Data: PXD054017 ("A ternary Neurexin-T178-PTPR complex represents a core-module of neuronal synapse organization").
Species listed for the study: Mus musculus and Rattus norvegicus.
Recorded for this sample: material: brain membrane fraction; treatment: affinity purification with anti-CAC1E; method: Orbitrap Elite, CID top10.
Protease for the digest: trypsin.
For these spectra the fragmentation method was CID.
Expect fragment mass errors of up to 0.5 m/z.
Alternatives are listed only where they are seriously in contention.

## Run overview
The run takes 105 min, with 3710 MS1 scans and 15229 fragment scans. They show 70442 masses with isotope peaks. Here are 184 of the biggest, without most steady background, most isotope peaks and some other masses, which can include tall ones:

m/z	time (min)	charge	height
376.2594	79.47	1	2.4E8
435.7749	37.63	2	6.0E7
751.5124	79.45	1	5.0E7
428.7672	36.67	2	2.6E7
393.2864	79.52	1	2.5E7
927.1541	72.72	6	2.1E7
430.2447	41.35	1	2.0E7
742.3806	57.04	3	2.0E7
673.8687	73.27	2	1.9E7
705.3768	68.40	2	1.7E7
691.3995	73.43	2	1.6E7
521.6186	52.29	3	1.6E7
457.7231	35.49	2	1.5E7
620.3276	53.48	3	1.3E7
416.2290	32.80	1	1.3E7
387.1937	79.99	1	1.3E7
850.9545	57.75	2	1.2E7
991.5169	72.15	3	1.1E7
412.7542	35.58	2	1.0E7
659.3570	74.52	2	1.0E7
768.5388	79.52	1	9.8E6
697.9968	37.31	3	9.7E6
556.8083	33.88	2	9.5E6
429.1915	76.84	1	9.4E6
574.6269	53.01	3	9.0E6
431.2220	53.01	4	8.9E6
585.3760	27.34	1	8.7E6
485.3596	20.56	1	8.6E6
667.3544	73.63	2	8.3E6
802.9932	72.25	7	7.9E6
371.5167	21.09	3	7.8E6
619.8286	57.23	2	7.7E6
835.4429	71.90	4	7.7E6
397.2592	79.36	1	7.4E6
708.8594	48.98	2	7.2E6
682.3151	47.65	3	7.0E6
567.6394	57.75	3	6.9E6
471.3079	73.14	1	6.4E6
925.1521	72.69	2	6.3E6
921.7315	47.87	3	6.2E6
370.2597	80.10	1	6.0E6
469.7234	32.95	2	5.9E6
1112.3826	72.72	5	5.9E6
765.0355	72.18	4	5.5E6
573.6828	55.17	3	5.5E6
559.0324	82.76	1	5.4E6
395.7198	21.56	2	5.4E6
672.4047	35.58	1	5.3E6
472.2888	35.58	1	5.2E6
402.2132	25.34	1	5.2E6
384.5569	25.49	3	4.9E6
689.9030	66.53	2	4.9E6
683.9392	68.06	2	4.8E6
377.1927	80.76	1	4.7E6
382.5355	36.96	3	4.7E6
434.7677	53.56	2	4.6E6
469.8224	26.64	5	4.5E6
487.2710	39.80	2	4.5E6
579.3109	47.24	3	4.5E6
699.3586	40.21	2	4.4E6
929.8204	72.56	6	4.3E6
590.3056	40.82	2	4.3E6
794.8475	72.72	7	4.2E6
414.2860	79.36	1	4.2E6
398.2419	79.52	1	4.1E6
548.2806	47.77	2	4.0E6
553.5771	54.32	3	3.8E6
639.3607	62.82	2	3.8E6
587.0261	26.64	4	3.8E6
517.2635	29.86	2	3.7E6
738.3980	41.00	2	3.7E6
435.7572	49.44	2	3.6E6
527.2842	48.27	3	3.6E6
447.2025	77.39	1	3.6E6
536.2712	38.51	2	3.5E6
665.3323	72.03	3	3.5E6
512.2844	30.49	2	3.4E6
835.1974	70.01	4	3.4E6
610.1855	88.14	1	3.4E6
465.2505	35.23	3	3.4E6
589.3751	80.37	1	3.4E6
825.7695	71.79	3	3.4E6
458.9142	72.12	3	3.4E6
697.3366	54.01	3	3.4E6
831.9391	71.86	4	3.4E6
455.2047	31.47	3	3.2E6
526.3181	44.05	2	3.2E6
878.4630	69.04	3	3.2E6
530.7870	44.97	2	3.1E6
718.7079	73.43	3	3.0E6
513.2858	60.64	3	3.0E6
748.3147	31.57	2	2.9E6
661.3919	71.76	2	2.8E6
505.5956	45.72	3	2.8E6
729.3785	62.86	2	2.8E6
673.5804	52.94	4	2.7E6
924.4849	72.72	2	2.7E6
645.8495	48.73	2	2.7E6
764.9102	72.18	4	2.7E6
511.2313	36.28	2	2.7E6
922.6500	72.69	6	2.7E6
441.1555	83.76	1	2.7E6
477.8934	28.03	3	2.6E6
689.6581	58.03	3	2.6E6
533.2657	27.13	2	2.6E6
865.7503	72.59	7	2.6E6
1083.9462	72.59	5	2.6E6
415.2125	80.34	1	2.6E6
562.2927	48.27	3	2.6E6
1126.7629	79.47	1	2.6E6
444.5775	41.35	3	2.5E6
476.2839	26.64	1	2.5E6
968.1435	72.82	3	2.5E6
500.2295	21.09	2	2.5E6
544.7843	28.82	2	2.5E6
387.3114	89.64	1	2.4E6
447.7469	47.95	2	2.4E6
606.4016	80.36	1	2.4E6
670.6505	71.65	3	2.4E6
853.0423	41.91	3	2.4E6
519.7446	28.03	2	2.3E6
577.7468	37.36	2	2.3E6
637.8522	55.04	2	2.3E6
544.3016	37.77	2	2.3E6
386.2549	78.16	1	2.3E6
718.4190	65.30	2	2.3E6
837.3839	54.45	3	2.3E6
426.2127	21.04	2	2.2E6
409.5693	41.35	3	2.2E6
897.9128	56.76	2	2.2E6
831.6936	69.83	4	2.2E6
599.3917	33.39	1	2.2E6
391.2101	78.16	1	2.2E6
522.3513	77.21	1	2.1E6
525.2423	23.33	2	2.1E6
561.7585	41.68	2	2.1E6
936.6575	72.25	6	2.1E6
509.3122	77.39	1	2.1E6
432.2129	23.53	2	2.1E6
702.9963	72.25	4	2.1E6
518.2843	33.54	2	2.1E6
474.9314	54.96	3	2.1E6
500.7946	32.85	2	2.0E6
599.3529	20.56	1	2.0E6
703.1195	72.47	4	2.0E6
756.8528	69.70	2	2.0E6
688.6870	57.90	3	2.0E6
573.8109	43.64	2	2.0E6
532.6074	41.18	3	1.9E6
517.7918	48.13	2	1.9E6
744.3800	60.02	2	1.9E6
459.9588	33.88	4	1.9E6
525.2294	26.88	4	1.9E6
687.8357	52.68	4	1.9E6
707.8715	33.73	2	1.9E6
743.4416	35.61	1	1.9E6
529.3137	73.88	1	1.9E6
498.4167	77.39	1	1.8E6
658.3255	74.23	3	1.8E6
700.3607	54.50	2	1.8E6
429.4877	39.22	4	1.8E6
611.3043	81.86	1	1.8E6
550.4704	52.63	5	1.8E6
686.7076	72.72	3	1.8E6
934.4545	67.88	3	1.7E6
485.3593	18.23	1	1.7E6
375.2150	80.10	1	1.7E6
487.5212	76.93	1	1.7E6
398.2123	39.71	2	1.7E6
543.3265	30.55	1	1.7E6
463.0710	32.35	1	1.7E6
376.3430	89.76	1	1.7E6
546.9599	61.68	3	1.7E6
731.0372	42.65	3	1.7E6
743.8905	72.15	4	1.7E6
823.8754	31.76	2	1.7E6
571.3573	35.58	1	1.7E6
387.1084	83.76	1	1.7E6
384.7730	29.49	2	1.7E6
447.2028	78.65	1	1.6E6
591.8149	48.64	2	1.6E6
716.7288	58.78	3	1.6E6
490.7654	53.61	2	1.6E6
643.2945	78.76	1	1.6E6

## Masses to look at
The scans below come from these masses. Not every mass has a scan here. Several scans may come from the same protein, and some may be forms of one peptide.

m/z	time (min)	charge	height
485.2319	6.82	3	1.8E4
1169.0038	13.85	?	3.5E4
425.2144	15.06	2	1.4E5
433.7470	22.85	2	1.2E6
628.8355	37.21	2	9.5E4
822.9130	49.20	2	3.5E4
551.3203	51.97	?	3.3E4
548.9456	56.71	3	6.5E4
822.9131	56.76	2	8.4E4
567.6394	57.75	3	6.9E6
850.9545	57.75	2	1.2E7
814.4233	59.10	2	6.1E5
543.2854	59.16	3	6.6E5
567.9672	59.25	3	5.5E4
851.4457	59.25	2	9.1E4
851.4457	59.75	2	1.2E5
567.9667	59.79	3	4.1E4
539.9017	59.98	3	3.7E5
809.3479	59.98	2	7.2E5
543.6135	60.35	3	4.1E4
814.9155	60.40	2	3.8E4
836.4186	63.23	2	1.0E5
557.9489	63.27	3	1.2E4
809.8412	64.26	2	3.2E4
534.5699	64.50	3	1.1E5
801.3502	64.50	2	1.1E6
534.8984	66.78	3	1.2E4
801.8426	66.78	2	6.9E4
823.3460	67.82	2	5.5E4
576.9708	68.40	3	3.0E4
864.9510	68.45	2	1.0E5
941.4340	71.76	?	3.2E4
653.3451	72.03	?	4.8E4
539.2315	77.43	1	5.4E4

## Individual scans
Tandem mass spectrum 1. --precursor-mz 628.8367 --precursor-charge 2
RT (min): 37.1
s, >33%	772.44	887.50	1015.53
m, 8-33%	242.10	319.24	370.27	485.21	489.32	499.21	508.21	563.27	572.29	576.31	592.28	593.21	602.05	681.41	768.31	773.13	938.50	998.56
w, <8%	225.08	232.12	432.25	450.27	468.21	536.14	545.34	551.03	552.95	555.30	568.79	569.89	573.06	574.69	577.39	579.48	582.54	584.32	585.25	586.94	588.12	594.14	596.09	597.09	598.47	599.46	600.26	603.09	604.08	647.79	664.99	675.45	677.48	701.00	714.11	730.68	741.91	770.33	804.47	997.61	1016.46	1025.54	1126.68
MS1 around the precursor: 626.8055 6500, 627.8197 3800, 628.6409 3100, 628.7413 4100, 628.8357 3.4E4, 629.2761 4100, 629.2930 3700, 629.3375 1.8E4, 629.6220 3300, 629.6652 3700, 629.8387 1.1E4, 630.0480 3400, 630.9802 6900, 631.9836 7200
Top candidate: LQQDPVSGLSGR (99%)
What each peak is: [(225.08, "b2-NH3"), (232.12, "y2"), (242.10, "b2"), (319.24, "y3"), (370.27, "b3"), (432.25, "y4"), (468.21, "b4-NH3"), (485.21, "b4"), (489.32, "y5"), (508.21, "y10²⁺"), (563.27, "y11-H2O²⁺"), (572.29, "y11²⁺"), (576.31, "y6"), (577.39, "y6 13C"), (675.45, "y7"), (681.41, "b6"), (768.31, "b7"), (772.44, "y8"), (887.50, "y9"), (938.50, "b9"), (998.56, "y10-NH3"), (1015.53, "y10"), (1016.46, "y10 13C"), (1025.54, "b10")]

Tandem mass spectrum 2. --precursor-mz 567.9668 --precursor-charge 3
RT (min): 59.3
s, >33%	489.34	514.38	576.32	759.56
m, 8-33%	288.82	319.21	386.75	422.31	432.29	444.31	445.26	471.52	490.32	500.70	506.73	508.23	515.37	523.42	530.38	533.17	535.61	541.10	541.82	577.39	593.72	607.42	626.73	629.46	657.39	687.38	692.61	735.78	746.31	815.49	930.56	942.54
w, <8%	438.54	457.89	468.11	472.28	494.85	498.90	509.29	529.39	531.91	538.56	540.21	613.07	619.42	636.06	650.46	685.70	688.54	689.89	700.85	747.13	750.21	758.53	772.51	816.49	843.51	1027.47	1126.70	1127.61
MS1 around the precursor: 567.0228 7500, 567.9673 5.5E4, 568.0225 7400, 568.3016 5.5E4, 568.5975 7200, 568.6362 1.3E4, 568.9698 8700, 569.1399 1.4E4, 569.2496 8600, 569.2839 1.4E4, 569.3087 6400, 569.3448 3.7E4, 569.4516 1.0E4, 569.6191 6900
Relative to scan 1, the neutral mass is about 445.22 Da heavier. Recurring here: scan 1's y3, y4, y5, y6, y8 and y10²⁺. Shifted by that mass: scan 1's b2 to 687.38 (b6 here), b3 to 815.49 (b7 here), b4 to 930.56 (b8 here), b6 to 1126.70 (b10 here).
Top candidate: ALPYLQ(deam)QDPVSGLSGR (95%)
What each peak is: [(288.82, "y6²⁺"), (319.21, "y3"), (386.75, "y8²⁺"), (432.29, "y4"), (444.31, "y9²⁺"), (489.34, "y5"), (490.32, "y5 13C"), (508.23, "y10²⁺"), (514.38, "b9²⁺"), (530.38, "a5"), (576.32, "y6"), (577.39, "y6 13C"), (607.42, "b11²⁺"), (629.46, "y12²⁺"), (636.06, "b12²⁺"), (657.39, "y7-H2O"), (687.38, "b6"), (688.54, "b6 13C"), (692.61, "b13²⁺"), (735.78, "b14²⁺"), (759.56, "y14²⁺"), (772.51, "y8"), (815.49, "b7"), (930.56, "b8"), (1027.47, "b9"), (1126.70, "b10")]

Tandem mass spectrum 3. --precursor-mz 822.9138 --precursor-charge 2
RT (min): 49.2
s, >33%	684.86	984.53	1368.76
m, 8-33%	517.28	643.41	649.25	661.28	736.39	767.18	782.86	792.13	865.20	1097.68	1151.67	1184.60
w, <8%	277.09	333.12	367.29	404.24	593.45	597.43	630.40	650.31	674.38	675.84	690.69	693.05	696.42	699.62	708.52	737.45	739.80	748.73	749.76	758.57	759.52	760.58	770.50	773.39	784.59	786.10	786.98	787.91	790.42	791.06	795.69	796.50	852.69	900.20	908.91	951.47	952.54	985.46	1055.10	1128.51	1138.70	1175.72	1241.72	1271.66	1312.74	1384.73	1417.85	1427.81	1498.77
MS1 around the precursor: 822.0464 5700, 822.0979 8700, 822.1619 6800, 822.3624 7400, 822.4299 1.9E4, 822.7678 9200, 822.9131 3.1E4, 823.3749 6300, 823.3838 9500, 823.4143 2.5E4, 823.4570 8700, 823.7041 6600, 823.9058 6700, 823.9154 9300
Top candidate: M(ox)EPSSLPQEIIAN(deam)AK (98%)
What each peak is: [(277.09, "b2"), (333.12, "y3"), (404.24, "y4"), (517.28, "y5"), (630.40, "y6"), (643.41, "b6-H2O"), (661.28, "b6"), (684.86, "y13²⁺"), (759.52, "y7"), (984.53, "y9"), (985.46, "y9 13C"), (1097.68, "y10"), (1128.51, "b10"), (1184.60, "y11"), (1241.72, "b11"), (1271.66, "y12"), (1312.74, "b12"), (1368.76, "y13"), (1427.81, "b13"), (1498.77, "b14")]

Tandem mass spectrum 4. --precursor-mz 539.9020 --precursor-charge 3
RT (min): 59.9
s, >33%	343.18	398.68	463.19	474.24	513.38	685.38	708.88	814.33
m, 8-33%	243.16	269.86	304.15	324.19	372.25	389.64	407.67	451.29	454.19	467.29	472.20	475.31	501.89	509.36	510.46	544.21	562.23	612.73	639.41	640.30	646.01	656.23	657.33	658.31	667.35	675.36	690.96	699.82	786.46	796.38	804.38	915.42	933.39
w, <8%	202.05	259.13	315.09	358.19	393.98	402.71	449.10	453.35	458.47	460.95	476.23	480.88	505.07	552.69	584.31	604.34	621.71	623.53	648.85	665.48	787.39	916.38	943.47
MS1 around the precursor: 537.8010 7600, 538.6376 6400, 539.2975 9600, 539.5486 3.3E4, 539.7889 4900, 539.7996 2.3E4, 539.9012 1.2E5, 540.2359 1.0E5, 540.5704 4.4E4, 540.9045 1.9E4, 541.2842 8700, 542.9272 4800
Top candidate: SNSSWLEEFSM(ox)ER (99%)
What each peak is: [(202.05, "b2"), (269.86, "y4²⁺"), (304.15, "y2"), (343.18, "y5²⁺"), (358.19, "b4-H2O"), (398.68, "y6-H2O²⁺"), (402.71, "b7²⁺"), (407.67, "y6²⁺"), (451.29, "y3"), (463.19, "y7-H2O²⁺"), (467.29, "b8²⁺"), (472.20, "y7²⁺"), (544.21, "b5-H2O"), (562.23, "b5"), (584.31, "b10²⁺"), (612.73, "y9-H2O²⁺"), (621.71, "y9²⁺"), (648.85, "b11-H2O²⁺"), (665.48, "y10²⁺"), (675.36, "b6"), (685.38, "y5"), (699.82, "y11-H2O²⁺"), (708.88, "y11²⁺"), (796.38, "y6-H2O"), (804.38, "b7"), (814.33, "y6"), (915.42, "b8-H2O"), (933.39, "b8"), (943.47, "y7")]

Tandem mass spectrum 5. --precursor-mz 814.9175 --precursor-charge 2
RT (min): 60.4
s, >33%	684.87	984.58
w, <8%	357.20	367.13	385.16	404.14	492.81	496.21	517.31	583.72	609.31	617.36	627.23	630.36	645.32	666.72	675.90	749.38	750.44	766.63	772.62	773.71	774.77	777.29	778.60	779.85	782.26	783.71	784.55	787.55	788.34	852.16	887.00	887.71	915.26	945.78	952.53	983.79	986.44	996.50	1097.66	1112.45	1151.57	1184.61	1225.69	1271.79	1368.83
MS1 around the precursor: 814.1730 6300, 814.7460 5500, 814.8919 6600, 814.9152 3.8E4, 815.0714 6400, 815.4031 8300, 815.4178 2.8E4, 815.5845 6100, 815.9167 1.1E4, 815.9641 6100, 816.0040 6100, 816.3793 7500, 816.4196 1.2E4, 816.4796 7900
Against scan 3, the neutral mass is about 15.99 Da lighter. The peaks in common include scan 3's y5, y9, y10, y11, y13 and y13²⁺. Shifted by that mass: that scan's b6 to 645.32.
Top candidate: MEPSSLPQEIIAN(deam)AK (95%)
What each peak is: [(517.31, "y5"), (627.23, "b6-H2O"), (645.32, "b6"), (675.90, "y13-H2O²⁺"), (684.87, "y13²⁺"), (984.58, "y9"), (1097.66, "y10"), (1184.61, "y11"), (1368.83, "y13")]

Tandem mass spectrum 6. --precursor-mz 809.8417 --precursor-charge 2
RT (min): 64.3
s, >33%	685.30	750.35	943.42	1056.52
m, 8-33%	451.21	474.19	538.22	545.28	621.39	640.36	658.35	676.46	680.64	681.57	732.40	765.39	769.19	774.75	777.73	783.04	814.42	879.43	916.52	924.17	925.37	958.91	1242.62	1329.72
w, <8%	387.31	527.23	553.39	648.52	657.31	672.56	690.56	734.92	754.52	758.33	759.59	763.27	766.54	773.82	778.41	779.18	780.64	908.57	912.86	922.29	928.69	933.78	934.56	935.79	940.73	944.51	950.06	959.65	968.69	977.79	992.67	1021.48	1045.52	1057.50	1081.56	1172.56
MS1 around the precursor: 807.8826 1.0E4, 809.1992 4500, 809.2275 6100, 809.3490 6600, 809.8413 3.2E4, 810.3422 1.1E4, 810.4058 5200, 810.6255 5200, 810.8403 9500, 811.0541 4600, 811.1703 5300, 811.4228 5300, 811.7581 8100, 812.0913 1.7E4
Compared with scan 4, this peptide measures about 0.98 Da heavier. Shared peaks include that scan's y3, y5, y6 and y7.
Top candidate: SN(deam)SSWLEEFSM(ox)ER (95%)
What each peak is: [(451.21, "y3"), (538.22, "y4"), (545.28, "b5-H2O"), (658.35, "b6-H2O"), (676.46, "b6"), (685.30, "y5"), (814.42, "y6"), (925.37, "y7-H2O"), (934.56, "b8"), (943.42, "y7"), (944.51, "y7 13C"), (1056.52, "y8"), (1057.50, "y8 13C"), (1081.56, "b9"), (1242.62, "y9"), (1329.72, "y10")]

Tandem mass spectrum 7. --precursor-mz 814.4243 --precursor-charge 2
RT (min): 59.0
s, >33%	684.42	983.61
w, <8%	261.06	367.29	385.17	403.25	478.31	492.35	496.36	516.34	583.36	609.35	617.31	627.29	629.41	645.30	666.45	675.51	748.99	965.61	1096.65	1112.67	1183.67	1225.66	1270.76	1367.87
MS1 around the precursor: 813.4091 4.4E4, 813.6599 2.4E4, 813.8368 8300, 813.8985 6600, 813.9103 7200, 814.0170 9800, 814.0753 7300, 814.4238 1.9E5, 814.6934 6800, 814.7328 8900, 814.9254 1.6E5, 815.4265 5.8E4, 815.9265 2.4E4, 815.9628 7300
Top candidate: MEPSSLPQEIIANAK (99%)
What each peak is: [(385.17, "y4-H2O"), (403.25, "y4"), (492.35, "y9²⁺"), (516.34, "y5"), (627.29, "b6-H2O"), (629.41, "y6"), (645.30, "b6"), (675.51, "y13-H2O²⁺"), (684.42, "y13²⁺"), (965.61, "y9-H2O"), (983.61, "y9"), (1096.65, "y10"), (1183.67, "y11"), (1225.66, "b11"), (1367.87, "y13")]

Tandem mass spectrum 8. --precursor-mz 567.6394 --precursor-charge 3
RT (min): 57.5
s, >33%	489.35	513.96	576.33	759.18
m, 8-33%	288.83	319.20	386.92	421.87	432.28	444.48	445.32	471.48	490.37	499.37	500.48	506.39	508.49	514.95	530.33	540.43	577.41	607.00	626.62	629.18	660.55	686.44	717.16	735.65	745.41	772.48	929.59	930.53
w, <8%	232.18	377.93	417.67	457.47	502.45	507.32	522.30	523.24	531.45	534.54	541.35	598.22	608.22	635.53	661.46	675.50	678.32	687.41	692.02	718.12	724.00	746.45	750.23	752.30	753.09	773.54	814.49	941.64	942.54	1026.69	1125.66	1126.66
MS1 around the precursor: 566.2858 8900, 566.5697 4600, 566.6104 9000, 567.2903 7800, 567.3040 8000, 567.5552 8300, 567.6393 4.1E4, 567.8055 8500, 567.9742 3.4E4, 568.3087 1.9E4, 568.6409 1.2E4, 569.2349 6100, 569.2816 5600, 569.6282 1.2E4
Compared with scan 2, this peptide measures about 0.98 Da lighter. The peaks in common include scan 2's y6, y6²⁺, y8, y8²⁺, y9²⁺, y10²⁺, y12²⁺ and y14²⁺.
Top candidate: ALPYLQQDPVSGLSGR (99%)
What each peak is: [(232.18, "y2"), (288.83, "y6²⁺"), (319.20, "y3"), (386.92, "y8²⁺"), (432.28, "y4"), (444.48, "y9²⁺"), (489.35, "y5"), (490.37, "y5 13C"), (499.37, "y10-H2O²⁺"), (508.49, "y10²⁺"), (513.96, "b9²⁺"), (540.43, "b5-H2O"), (541.35, "b5-H2O 13C"), (576.33, "y6"), (577.41, "y6 13C"), (607.00, "b11²⁺"), (626.62, "b12-H2O²⁺"), (629.18, "y12²⁺"), (635.53, "b12²⁺"), (675.50, "y7"), (686.44, "b6"), (687.41, "b6 13C"), (692.02, "b13²⁺"), (735.65, "b14²⁺"), (759.18, "y14²⁺"), (772.48, "y8"), (773.54, "y8 13C"), (814.49, "b7"), (929.59, "b8"), (930.53, "b8 13C"), (1026.69, "b9"), (1125.66, "b10"), (1126.66, "b10 13C")]

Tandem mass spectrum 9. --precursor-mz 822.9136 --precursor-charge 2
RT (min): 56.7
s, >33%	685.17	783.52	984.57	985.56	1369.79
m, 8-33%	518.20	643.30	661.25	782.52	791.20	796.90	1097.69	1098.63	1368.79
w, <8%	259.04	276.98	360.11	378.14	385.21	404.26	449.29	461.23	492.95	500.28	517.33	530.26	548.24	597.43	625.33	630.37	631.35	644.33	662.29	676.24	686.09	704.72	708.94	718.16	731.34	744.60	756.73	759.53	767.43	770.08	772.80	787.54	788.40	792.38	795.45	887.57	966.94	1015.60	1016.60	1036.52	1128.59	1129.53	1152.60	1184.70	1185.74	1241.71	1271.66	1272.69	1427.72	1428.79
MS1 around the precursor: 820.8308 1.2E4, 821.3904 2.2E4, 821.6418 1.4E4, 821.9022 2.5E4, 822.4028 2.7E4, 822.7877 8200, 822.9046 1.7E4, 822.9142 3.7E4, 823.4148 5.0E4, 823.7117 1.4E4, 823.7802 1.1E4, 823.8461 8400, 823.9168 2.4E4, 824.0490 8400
The same precursor as scan 3, but 7 min later. The peaks in common include that scan's y6, y7, y9, y10, y11, y12, y13 and y13²⁺.
Top candidate: M(ox)EPSSLPQEIIAN(deam)AK (95%)
What each peak is: [(259.04, "b2-H2O"), (276.98, "b2"), (404.26, "y4"), (461.23, "b4"), (492.95, "y9²⁺"), (500.28, "y5-NH3"), (517.33, "y5"), (530.26, "b5-H2O"), (548.24, "b5"), (630.37, "y6"), (643.30, "b6-H2O"), (661.25, "b6"), (662.29, "b6 13C"), (685.17, "y13²⁺"), (759.53, "y7"), (887.57, "y8"), (984.57, "y9"), (985.56, "y9 13C"), (1015.60, "b9"), (1097.69, "y10"), (1128.59, "b10"), (1184.70, "y11"), (1241.71, "b11"), (1271.66, "y12"), (1368.79, "y13"), (1427.72, "b13"), (1428.79, "b13 13C")]

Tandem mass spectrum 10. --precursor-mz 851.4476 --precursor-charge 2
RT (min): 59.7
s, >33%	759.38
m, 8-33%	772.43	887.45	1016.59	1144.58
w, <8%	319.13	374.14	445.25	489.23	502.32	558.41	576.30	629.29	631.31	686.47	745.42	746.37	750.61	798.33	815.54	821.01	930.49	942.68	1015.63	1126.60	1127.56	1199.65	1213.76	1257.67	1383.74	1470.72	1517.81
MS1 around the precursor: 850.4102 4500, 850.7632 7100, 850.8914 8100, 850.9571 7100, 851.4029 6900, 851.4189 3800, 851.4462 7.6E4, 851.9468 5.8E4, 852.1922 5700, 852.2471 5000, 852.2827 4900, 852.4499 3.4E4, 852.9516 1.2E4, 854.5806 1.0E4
Same neutral mass as scan 2, at another charge and at about the same time. A modification may sit on another residue here, which would move the fragments between the two sites. Shared peaks include scan 2's b7, b8, y6, y8 and y14²⁺.
Top candidate: ALPYLQQ(deam)DPVSGLSGR (95%)
What each peak is: [(445.25, "b4"), (576.30, "y6"), (686.47, "b6"), (750.61, "y14-H2O²⁺"), (759.38, "y14²⁺"), (772.43, "y8"), (815.54, "b7"), (887.45, "y9"), (930.49, "b8"), (1016.59, "y10"), (1144.58, "y11"), (1257.67, "y12"), (1383.74, "b13"), (1470.72, "b14")]

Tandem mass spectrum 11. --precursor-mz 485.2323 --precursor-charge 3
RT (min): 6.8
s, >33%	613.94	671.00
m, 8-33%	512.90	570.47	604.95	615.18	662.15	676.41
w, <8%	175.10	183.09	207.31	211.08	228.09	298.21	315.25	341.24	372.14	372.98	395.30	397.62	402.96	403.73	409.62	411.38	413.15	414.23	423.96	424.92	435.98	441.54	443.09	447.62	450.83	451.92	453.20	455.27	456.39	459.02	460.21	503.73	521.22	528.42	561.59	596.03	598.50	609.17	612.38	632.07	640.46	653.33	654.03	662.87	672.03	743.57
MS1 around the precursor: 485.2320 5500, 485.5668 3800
Top candidate: LNSDSGHKSDTHR (99%)
What each peak is: [(228.09, "b2"), (372.14, "y6²⁺"), (512.90, "y9²⁺"), (570.47, "y10²⁺"), (604.95, "y11-H2O²⁺"), (613.94, "y11²⁺"), (640.46, "b12²⁺"), (662.15, "y12-H2O²⁺ or y12-NH3²⁺"), (671.00, "y12²⁺")]

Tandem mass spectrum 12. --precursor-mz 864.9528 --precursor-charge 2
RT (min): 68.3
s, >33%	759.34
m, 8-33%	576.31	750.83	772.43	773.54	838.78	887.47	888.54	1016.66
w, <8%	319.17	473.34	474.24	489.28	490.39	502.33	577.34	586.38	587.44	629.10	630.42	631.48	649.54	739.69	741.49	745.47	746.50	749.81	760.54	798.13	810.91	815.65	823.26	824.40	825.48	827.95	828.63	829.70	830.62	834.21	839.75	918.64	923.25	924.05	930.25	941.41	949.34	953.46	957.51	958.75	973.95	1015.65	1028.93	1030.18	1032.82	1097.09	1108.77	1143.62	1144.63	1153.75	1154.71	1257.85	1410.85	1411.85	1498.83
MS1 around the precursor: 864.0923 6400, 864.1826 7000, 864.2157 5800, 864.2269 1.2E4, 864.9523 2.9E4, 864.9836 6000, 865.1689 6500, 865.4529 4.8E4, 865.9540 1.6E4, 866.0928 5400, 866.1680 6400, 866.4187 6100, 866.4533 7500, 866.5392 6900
Compared with scan 8, this peptide measures about 27.99 Da heavier. The peaks in common include scan 8's y3, y5, y6, y8 and y14²⁺. Shifted by that mass: scan 8's b8 to 957.51.
Top candidate: (fo)-ALPYLQQDPVSGLSGR (85%)
What each peak is: [(319.17, "y3"), (473.34, "b4"), (489.28, "y5"), (576.31, "y6"), (577.34, "y6 13C"), (586.38, "b5"), (587.44, "b5 13C"), (759.34, "y14²⁺"), (772.43, "y8"), (825.48, "b7-NH3"), (887.47, "y9"), (957.51, "b8"), (1015.65, "y10"), (1143.62, "y11"), (1410.85, "b13"), (1498.83, "y14-H2O")]

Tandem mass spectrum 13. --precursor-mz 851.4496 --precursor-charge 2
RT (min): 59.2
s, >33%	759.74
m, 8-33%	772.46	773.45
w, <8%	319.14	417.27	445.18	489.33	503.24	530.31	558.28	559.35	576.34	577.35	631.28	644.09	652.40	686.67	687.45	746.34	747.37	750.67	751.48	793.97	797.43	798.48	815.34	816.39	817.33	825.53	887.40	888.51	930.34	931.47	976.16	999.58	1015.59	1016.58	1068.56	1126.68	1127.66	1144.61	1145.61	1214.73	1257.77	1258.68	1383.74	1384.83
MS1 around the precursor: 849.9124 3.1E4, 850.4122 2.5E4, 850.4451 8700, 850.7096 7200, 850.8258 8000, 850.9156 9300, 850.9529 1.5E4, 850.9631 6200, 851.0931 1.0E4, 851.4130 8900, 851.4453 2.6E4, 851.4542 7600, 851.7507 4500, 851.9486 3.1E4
Same precursor as scan 10. Recurring here: that scan's b8, y6, y8, y9, y11 and y14²⁺.
Top candidate: ALPYLQQ(deam)DPVSGLSGR (65%); else ALPYLQ(deam)QDPVSGLSGR (35%)
Positional isomers that this scan does not fully resolve.
What each peak is for the first candidate: [(489.33, "y5"), (576.34, "y6"), (577.35, "y6 13C"), (759.74, "y14²⁺"), (772.46, "y8"), (798.48, "b7-NH3"), (887.40, "y9"), (930.34, "b8"), (931.47, "b8 13C"), (1127.66, "y11-NH3"), (1144.61, "y11")]

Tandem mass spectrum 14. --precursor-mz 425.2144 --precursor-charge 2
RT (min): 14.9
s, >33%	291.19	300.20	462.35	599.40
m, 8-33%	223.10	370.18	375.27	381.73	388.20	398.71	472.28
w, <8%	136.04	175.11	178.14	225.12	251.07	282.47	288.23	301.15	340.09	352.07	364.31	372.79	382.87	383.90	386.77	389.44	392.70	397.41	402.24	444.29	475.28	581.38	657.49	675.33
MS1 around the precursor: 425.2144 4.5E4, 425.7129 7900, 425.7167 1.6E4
Top candidate: SYHSSLR (99%)
What each peak is: [(175.11, "y1"), (223.10, "a2"), (251.07, "b2"), (288.23, "y2"), (291.19, "y5-H2O²⁺"), (300.20, "y5²⁺"), (370.18, "b3-H2O"), (372.79, "y6-H2O²⁺"), (375.27, "y3"), (381.73, "y6²⁺"), (388.20, "b3"), (444.29, "y4-H2O"), (462.35, "y4"), (475.28, "b4"), (581.38, "y5-H2O"), (599.40, "y5"), (675.33, "b6")]

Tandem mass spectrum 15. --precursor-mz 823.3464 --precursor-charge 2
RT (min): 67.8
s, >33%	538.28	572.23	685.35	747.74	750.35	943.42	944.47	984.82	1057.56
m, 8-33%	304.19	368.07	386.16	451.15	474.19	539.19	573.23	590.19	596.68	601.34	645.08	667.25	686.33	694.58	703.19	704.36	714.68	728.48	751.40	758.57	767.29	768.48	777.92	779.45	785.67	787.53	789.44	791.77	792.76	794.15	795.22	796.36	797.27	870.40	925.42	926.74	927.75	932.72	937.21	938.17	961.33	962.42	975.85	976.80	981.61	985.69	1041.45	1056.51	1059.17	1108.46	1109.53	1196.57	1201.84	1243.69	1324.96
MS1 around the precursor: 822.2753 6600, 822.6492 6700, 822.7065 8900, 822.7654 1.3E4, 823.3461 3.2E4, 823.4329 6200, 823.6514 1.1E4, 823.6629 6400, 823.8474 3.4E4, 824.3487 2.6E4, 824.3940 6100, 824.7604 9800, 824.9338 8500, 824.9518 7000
Compared with scan 4, this peptide measures about 27.99 Da heavier. The peaks in common include scan 4's y2, y3, y5 and y7. Moved by the same mass: that scan's b5 to 590.19, b6 to 703.19, b8 to 961.33.
Top candidate: (fo)-SNSSWLEEFSM(ox)ER (75%); else SNSS(fo)WLEEFSM(ox)ER (5%)
Positional isomers that this scan does not fully resolve.
What each peak is for the first candidate: [(304.19, "y2"), (386.16, "b4-H2O"), (451.15, "y3"), (538.28, "y4"), (539.19, "y4 13C"), (572.23, "b5-H2O"), (590.19, "b5"), (685.35, "y5"), (703.19, "b6"), (704.36, "b6 13C"), (796.36, "y6-H2O"), (925.42, "y7-H2O"), (943.42, "y7"), (944.47, "y7 13C"), (961.33, "b8"), (962.42, "b8 13C"), (1056.51, "y8"), (1108.46, "b9")]

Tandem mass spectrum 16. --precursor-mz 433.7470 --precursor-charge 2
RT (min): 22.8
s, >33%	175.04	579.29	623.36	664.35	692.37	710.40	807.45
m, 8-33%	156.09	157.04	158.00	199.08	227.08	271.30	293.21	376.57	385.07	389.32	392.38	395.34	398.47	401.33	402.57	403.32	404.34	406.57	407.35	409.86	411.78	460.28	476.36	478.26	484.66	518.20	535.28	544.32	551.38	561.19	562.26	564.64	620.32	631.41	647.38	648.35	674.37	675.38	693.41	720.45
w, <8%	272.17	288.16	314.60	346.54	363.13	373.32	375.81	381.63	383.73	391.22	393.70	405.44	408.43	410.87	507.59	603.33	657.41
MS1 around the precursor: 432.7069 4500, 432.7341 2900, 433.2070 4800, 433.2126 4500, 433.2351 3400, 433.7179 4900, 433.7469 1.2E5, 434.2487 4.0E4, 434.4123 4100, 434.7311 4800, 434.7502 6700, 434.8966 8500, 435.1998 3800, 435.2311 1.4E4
Top candidate: RSFSTIR (99%)
What each peak is: [(175.04, "y1"), (227.08, "b2-NH3"), (288.16, "y2"), (363.13, "a3"), (373.32, "b3-H2O"), (389.32, "y3"), (391.22, "b3"), (460.28, "b4-H2O"), (476.36, "y4"), (478.26, "b4"), (561.19, "b5-H2O"), (562.26, "b5-NH3"), (579.29, "b5"), (623.36, "y5"), (674.37, "b6-H2O"), (675.38, "b6-NH3"), (692.37, "b6"), (693.41, "b6 13C"), (710.40, "y6")]

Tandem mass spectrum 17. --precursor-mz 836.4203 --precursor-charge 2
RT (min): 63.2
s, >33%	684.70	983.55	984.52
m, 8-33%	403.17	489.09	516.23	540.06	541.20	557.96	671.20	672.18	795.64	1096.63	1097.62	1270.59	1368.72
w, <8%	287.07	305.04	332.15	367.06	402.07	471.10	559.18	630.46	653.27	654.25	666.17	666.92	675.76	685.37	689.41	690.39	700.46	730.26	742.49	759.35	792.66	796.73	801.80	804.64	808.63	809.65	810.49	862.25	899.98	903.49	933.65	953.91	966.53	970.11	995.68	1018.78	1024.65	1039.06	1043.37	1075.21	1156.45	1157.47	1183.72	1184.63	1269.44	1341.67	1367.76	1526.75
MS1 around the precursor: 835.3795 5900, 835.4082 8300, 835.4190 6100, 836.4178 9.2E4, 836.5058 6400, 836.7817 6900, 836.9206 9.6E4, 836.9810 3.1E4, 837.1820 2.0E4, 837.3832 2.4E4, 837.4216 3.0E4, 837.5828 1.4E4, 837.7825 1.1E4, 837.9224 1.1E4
Compared with scan 7, the neutral mass is about 43.99 Da heavier. Recurring here: scan 7's y4, y5, y9, y10, y11, y13 and y13²⁺. Moved by the same mass: scan 7's b11 to 1269.44.
Top candidate: (fo)-M(ox)EPSSLPQEIIANAK (90%)
What each peak is: [(287.07, "b2-H2O"), (305.04, "b2"), (332.15, "y3"), (402.07, "b3"), (403.17, "y4"), (471.10, "b4-H2O"), (489.09, "b4"), (516.23, "y5"), (540.06, "y10-H2O²⁺"), (671.20, "b6-H2O"), (672.18, "b6-H2O 13C"), (684.70, "y13²⁺"), (966.53, "y9-NH3"), (983.55, "y9"), (1043.37, "b9"), (1096.63, "y10"), (1156.45, "b10"), (1183.72, "y11"), (1184.63, "y11 13C"), (1269.44, "b11"), (1270.59, "y12"), (1367.76, "y13")]

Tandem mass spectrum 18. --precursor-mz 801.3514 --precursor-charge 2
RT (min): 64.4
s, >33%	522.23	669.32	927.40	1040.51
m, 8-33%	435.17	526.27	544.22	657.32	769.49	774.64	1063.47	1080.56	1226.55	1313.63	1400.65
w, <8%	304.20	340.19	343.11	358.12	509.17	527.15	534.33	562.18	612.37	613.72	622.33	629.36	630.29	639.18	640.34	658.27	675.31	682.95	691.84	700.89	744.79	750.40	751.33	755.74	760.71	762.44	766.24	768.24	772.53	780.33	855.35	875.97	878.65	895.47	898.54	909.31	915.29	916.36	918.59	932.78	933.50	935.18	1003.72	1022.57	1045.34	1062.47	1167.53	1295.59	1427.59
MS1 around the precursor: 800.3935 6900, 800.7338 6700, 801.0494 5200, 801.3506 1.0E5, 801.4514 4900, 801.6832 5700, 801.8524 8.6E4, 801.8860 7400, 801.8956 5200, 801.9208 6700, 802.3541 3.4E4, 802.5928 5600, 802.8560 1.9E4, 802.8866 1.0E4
Against scan 4, the neutral mass is about 16.00 Da lighter. The peaks in common include scan 4's b5, b6, b8 and y2. Moved by the same mass, divided by the ion's charge: that scan's y3 to 435.17, y5 to 669.32, y7 to 927.40, y11²⁺ to 700.89.
Top candidate: SNSSWLEEFSMER (99%)
What each peak is: [(304.20, "y2"), (358.12, "b4-H2O"), (435.17, "y3"), (522.23, "y4"), (534.33, "a5"), (544.22, "b5-H2O"), (562.18, "b5"), (657.32, "b6-H2O or y10²⁺"), (669.32, "y5"), (675.31, "b6"), (700.89, "y11²⁺"), (780.33, "y6-H2O"), (909.31, "y7-H2O"), (927.40, "y7"), (933.50, "b8"), (1022.57, "y8-H2O"), (1040.51, "y8"), (1062.47, "b9-H2O"), (1063.47, "b9-NH3"), (1080.56, "b9"), (1167.53, "b10"), (1226.55, "y9"), (1295.59, "y10-H2O"), (1313.63, "y10"), (1400.65, "y11"), (1427.59, "b12")]

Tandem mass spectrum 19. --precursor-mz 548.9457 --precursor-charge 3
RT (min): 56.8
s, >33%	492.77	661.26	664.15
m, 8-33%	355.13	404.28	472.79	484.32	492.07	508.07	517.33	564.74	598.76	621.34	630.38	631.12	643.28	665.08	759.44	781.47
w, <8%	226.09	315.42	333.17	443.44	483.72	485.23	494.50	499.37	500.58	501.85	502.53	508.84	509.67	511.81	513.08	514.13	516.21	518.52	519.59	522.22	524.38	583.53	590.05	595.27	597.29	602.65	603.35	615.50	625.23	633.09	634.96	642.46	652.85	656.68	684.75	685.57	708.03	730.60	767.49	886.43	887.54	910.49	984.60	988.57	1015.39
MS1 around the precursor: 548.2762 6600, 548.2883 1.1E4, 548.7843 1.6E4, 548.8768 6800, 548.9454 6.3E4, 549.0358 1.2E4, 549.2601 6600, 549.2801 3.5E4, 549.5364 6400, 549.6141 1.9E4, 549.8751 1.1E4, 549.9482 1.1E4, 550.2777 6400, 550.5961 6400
Same neutral mass as scan 3, in a different charge state, but 8 min later. The peaks in common include that scan's b6, y3, y4, y5, y6, y7 and y9.
Top candidate: M(ox)EPSSLPQEIIAN(deam)AK (95%)
What each peak is: [(333.17, "y3"), (404.28, "y4"), (492.77, "y9²⁺"), (508.07, "b9²⁺"), (517.33, "y5"), (518.52, "y5 13C"), (564.74, "b10²⁺"), (621.34, "b11²⁺"), (630.38, "y6"), (643.28, "b6-H2O"), (661.26, "b6"), (759.44, "y7"), (886.43, "b8"), (984.60, "y9"), (1015.39, "b9")]

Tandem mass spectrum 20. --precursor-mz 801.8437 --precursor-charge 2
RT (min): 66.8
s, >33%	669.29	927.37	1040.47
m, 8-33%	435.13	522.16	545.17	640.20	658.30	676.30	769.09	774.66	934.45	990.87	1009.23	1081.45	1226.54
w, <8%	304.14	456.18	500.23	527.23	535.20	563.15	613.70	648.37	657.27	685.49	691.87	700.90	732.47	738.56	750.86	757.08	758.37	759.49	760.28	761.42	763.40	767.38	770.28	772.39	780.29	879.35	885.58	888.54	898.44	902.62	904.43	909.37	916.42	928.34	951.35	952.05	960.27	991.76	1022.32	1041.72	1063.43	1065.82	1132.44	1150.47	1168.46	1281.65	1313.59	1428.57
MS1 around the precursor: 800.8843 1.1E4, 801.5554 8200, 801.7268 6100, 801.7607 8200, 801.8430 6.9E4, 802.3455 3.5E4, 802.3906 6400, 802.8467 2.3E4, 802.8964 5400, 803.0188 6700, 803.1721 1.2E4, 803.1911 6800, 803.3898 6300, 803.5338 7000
Compared with scan 18, this peptide measures about 0.98 Da heavier. Recurring here: that scan's y3, y4, y5, y7, y8, y9, y10 and y11²⁺.
Top candidate: SN(deam)SSWLEEFSMER (98%)
What each peak is: [(304.14, "y2"), (435.13, "y3"), (522.16, "y4"), (535.20, "a5"), (545.17, "b5-H2O"), (563.15, "b5"), (657.27, "y10²⁺"), (658.30, "b6-H2O"), (669.29, "y5"), (676.30, "b6"), (700.90, "y11²⁺"), (758.37, "y12²⁺"), (780.29, "y6-H2O"), (909.37, "y7-H2O"), (916.42, "b8-H2O"), (927.37, "y7"), (928.34, "y7 13C"), (934.45, "b8"), (1040.47, "y8"), (1063.43, "b9-H2O"), (1081.45, "b9"), (1150.47, "b10-H2O"), (1168.46, "b10"), (1226.54, "y9"), (1313.59, "y10"), (1428.57, "b12")]

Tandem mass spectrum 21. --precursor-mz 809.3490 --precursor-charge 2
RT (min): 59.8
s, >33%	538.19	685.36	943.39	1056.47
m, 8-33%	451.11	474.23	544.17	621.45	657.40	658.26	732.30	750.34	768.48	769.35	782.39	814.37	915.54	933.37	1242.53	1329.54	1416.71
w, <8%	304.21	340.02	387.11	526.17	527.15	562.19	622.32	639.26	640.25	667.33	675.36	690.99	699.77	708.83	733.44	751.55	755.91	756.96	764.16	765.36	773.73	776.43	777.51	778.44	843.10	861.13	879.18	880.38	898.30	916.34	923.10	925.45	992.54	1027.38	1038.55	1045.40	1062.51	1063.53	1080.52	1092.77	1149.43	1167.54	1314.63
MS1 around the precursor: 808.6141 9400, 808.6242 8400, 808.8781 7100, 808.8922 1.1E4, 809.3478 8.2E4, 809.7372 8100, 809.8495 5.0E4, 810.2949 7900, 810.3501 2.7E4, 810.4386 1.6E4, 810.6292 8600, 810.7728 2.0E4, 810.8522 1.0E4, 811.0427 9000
Same neutral mass as scan 4, in a different charge state and at about the same time. Recurring here: that scan's b6, b8, y2, y3, y5, y6, y7 and y11²⁺.
Top candidate: SNSSWLEEFSM(ox)ER (99%)
What each peak is: [(304.21, "y2"), (451.11, "y3"), (538.19, "y4"), (544.17, "b5-H2O"), (562.19, "b5"), (657.40, "b6-H2O"), (667.33, "y5-H2O"), (675.36, "b6"), (685.36, "y5"), (708.83, "y11²⁺"), (776.43, "a7"), (814.37, "y6"), (925.45, "y7-H2O"), (933.37, "b8"), (943.39, "y7"), (1038.55, "y8-H2O"), (1056.47, "y8"), (1062.51, "b9-H2O"), (1080.52, "b9"), (1149.43, "b10-H2O"), (1167.54, "b10"), (1242.53, "y9"), (1314.63, "b11"), (1329.54, "y10"), (1416.71, "y11")]

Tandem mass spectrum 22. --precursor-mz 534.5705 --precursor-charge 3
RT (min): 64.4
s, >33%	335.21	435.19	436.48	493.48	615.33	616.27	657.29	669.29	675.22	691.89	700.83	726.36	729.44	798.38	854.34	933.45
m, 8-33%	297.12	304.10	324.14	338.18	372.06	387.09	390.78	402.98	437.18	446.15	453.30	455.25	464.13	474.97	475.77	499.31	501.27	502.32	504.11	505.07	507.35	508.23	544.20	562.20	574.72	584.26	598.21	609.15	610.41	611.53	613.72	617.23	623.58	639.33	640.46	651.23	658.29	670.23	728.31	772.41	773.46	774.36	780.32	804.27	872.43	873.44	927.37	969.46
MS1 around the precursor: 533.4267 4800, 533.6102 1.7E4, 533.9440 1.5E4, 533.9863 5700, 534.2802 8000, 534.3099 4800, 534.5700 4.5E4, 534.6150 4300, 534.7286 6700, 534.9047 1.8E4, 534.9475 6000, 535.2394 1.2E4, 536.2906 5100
The same neutral mass as scan 18, in a different charge state and at about the same time. Shared peaks include that scan's b5, b6, b8, y2, y3, y5, y7 and y11²⁺.
Top candidate: SNSSWLEEFSMER (99%)
What each peak is: [(304.10, "y2"), (335.21, "y5²⁺"), (338.18, "b6²⁺"), (435.19, "y3"), (464.13, "y7²⁺"), (544.20, "b5-H2O"), (562.20, "b5"), (584.26, "b10²⁺"), (613.72, "y9²⁺"), (651.23, "y5-H2O"), (657.29, "y10²⁺"), (669.29, "y5"), (670.23, "y5 13C"), (675.22, "b6"), (700.83, "y11²⁺"), (798.38, "y6"), (804.27, "b7"), (927.37, "y7"), (933.45, "b8")]

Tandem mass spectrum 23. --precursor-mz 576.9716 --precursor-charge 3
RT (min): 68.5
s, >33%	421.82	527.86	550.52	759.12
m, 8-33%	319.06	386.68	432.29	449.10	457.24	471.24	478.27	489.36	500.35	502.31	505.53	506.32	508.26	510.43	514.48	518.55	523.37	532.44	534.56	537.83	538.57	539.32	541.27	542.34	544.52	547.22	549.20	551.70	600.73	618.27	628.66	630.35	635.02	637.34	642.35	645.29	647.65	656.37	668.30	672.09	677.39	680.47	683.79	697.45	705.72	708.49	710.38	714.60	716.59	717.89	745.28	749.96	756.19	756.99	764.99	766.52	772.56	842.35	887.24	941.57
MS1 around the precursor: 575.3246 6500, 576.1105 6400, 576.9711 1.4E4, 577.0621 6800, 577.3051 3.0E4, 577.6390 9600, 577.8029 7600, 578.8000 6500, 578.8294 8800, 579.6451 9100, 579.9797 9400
Same neutral mass as scan 12, at another charge and at about the same time. The peaks in common include scan 12's y3, y5, y8 and y14²⁺.
Top candidate: (fo)-ALPYLQQDPVSGLSGR (80%)
What each peak is: [(319.06, "y3"), (386.68, "y8²⁺"), (421.82, "b7²⁺"), (432.29, "y4"), (489.36, "y5"), (508.26, "y10²⁺"), (527.86, "b9²⁺"), (710.38, "y13²⁺"), (759.12, "y14²⁺"), (772.56, "y8"), (842.35, "b7")]

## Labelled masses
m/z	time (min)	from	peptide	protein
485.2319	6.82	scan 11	LNSDSGHKSDTHR	Cacna1e
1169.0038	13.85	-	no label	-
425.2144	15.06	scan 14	SYHSSLR	Cacna1e
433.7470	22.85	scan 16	RSFSTIR	Cacna1e
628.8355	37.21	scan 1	LQQDPVSGLSGR	Cacna1e
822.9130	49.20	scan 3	M(ox)EPSSLPQEIIAN(deam)AK	Cacna1e
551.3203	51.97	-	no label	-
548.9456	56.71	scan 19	M(ox)EPSSLPQEIIAN(deam)AK	Cacna1e
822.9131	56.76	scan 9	M(ox)EPSSLPQEIIAN(deam)AK	Cacna1e
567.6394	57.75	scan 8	ALPYLQQDPVSGLSGR	Cacna1e
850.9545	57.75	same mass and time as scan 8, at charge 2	ALPYLQQDPVSGLSGR	Cacna1e
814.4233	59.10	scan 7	MEPSSLPQEIIANAK	Cacna1e
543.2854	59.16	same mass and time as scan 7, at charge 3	MEPSSLPQEIIANAK	Cacna1e
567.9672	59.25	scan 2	ALPYLQ(deam)QDPVSGLSGR	Cacna1e
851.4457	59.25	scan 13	ALPYLQQ(deam)DPVSGLSGR (site uncertain)	Cacna1e
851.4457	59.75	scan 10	ALPYLQQ(deam)DPVSGLSGR	Cacna1e
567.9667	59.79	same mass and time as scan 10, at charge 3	ALPYLQQ(deam)DPVSGLSGR	Cacna1e
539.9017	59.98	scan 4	SNSSWLEEFSM(ox)ER	Cacna1e
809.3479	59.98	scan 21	SNSSWLEEFSM(ox)ER	Cacna1e
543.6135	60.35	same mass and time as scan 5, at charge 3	MEPSSLPQEIIAN(deam)AK	Cacna1e
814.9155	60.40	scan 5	MEPSSLPQEIIAN(deam)AK	Cacna1e
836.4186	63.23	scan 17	(fo)-M(ox)EPSSLPQEIIANAK	Cacna1e
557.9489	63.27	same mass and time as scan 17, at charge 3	(fo)-M(ox)EPSSLPQEIIANAK	Cacna1e
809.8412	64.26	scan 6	SN(deam)SSWLEEFSM(ox)ER	Cacna1e
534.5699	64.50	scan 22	SNSSWLEEFSMER	Cacna1e
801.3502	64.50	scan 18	SNSSWLEEFSMER	Cacna1e
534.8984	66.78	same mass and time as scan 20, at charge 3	SN(deam)SSWLEEFSMER	Cacna1e
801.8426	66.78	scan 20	SN(deam)SSWLEEFSMER	Cacna1e
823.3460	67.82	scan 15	(fo)-SNSSWLEEFSM(ox)ER (uncertain)	Cacna1e, if the peptide is right
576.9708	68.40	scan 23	(fo)-ALPYLQQDPVSGLSGR (uncertain)	Cacna1e, if the peptide is right
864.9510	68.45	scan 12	(fo)-ALPYLQQDPVSGLSGR	Cacna1e
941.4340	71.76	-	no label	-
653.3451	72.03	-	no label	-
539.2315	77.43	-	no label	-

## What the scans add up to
- Scans 1, 2, 3, 4, 5, 6, 7, 8, 9, 10, 11, 12, 13, 14, 16, 17, 18, 19, 20, 21 and 22: 7 peptides of Voltage-dependent R-type calcium channel subunit alpha-1E (Cacna1e, Q61290, Mus musculus). These scans cover residues 1905-1935, 1979-1985, 1989-2001, 2013-2019 and 2025-2037 of its 2272 residues. Scans 15 and 23 may belong here too.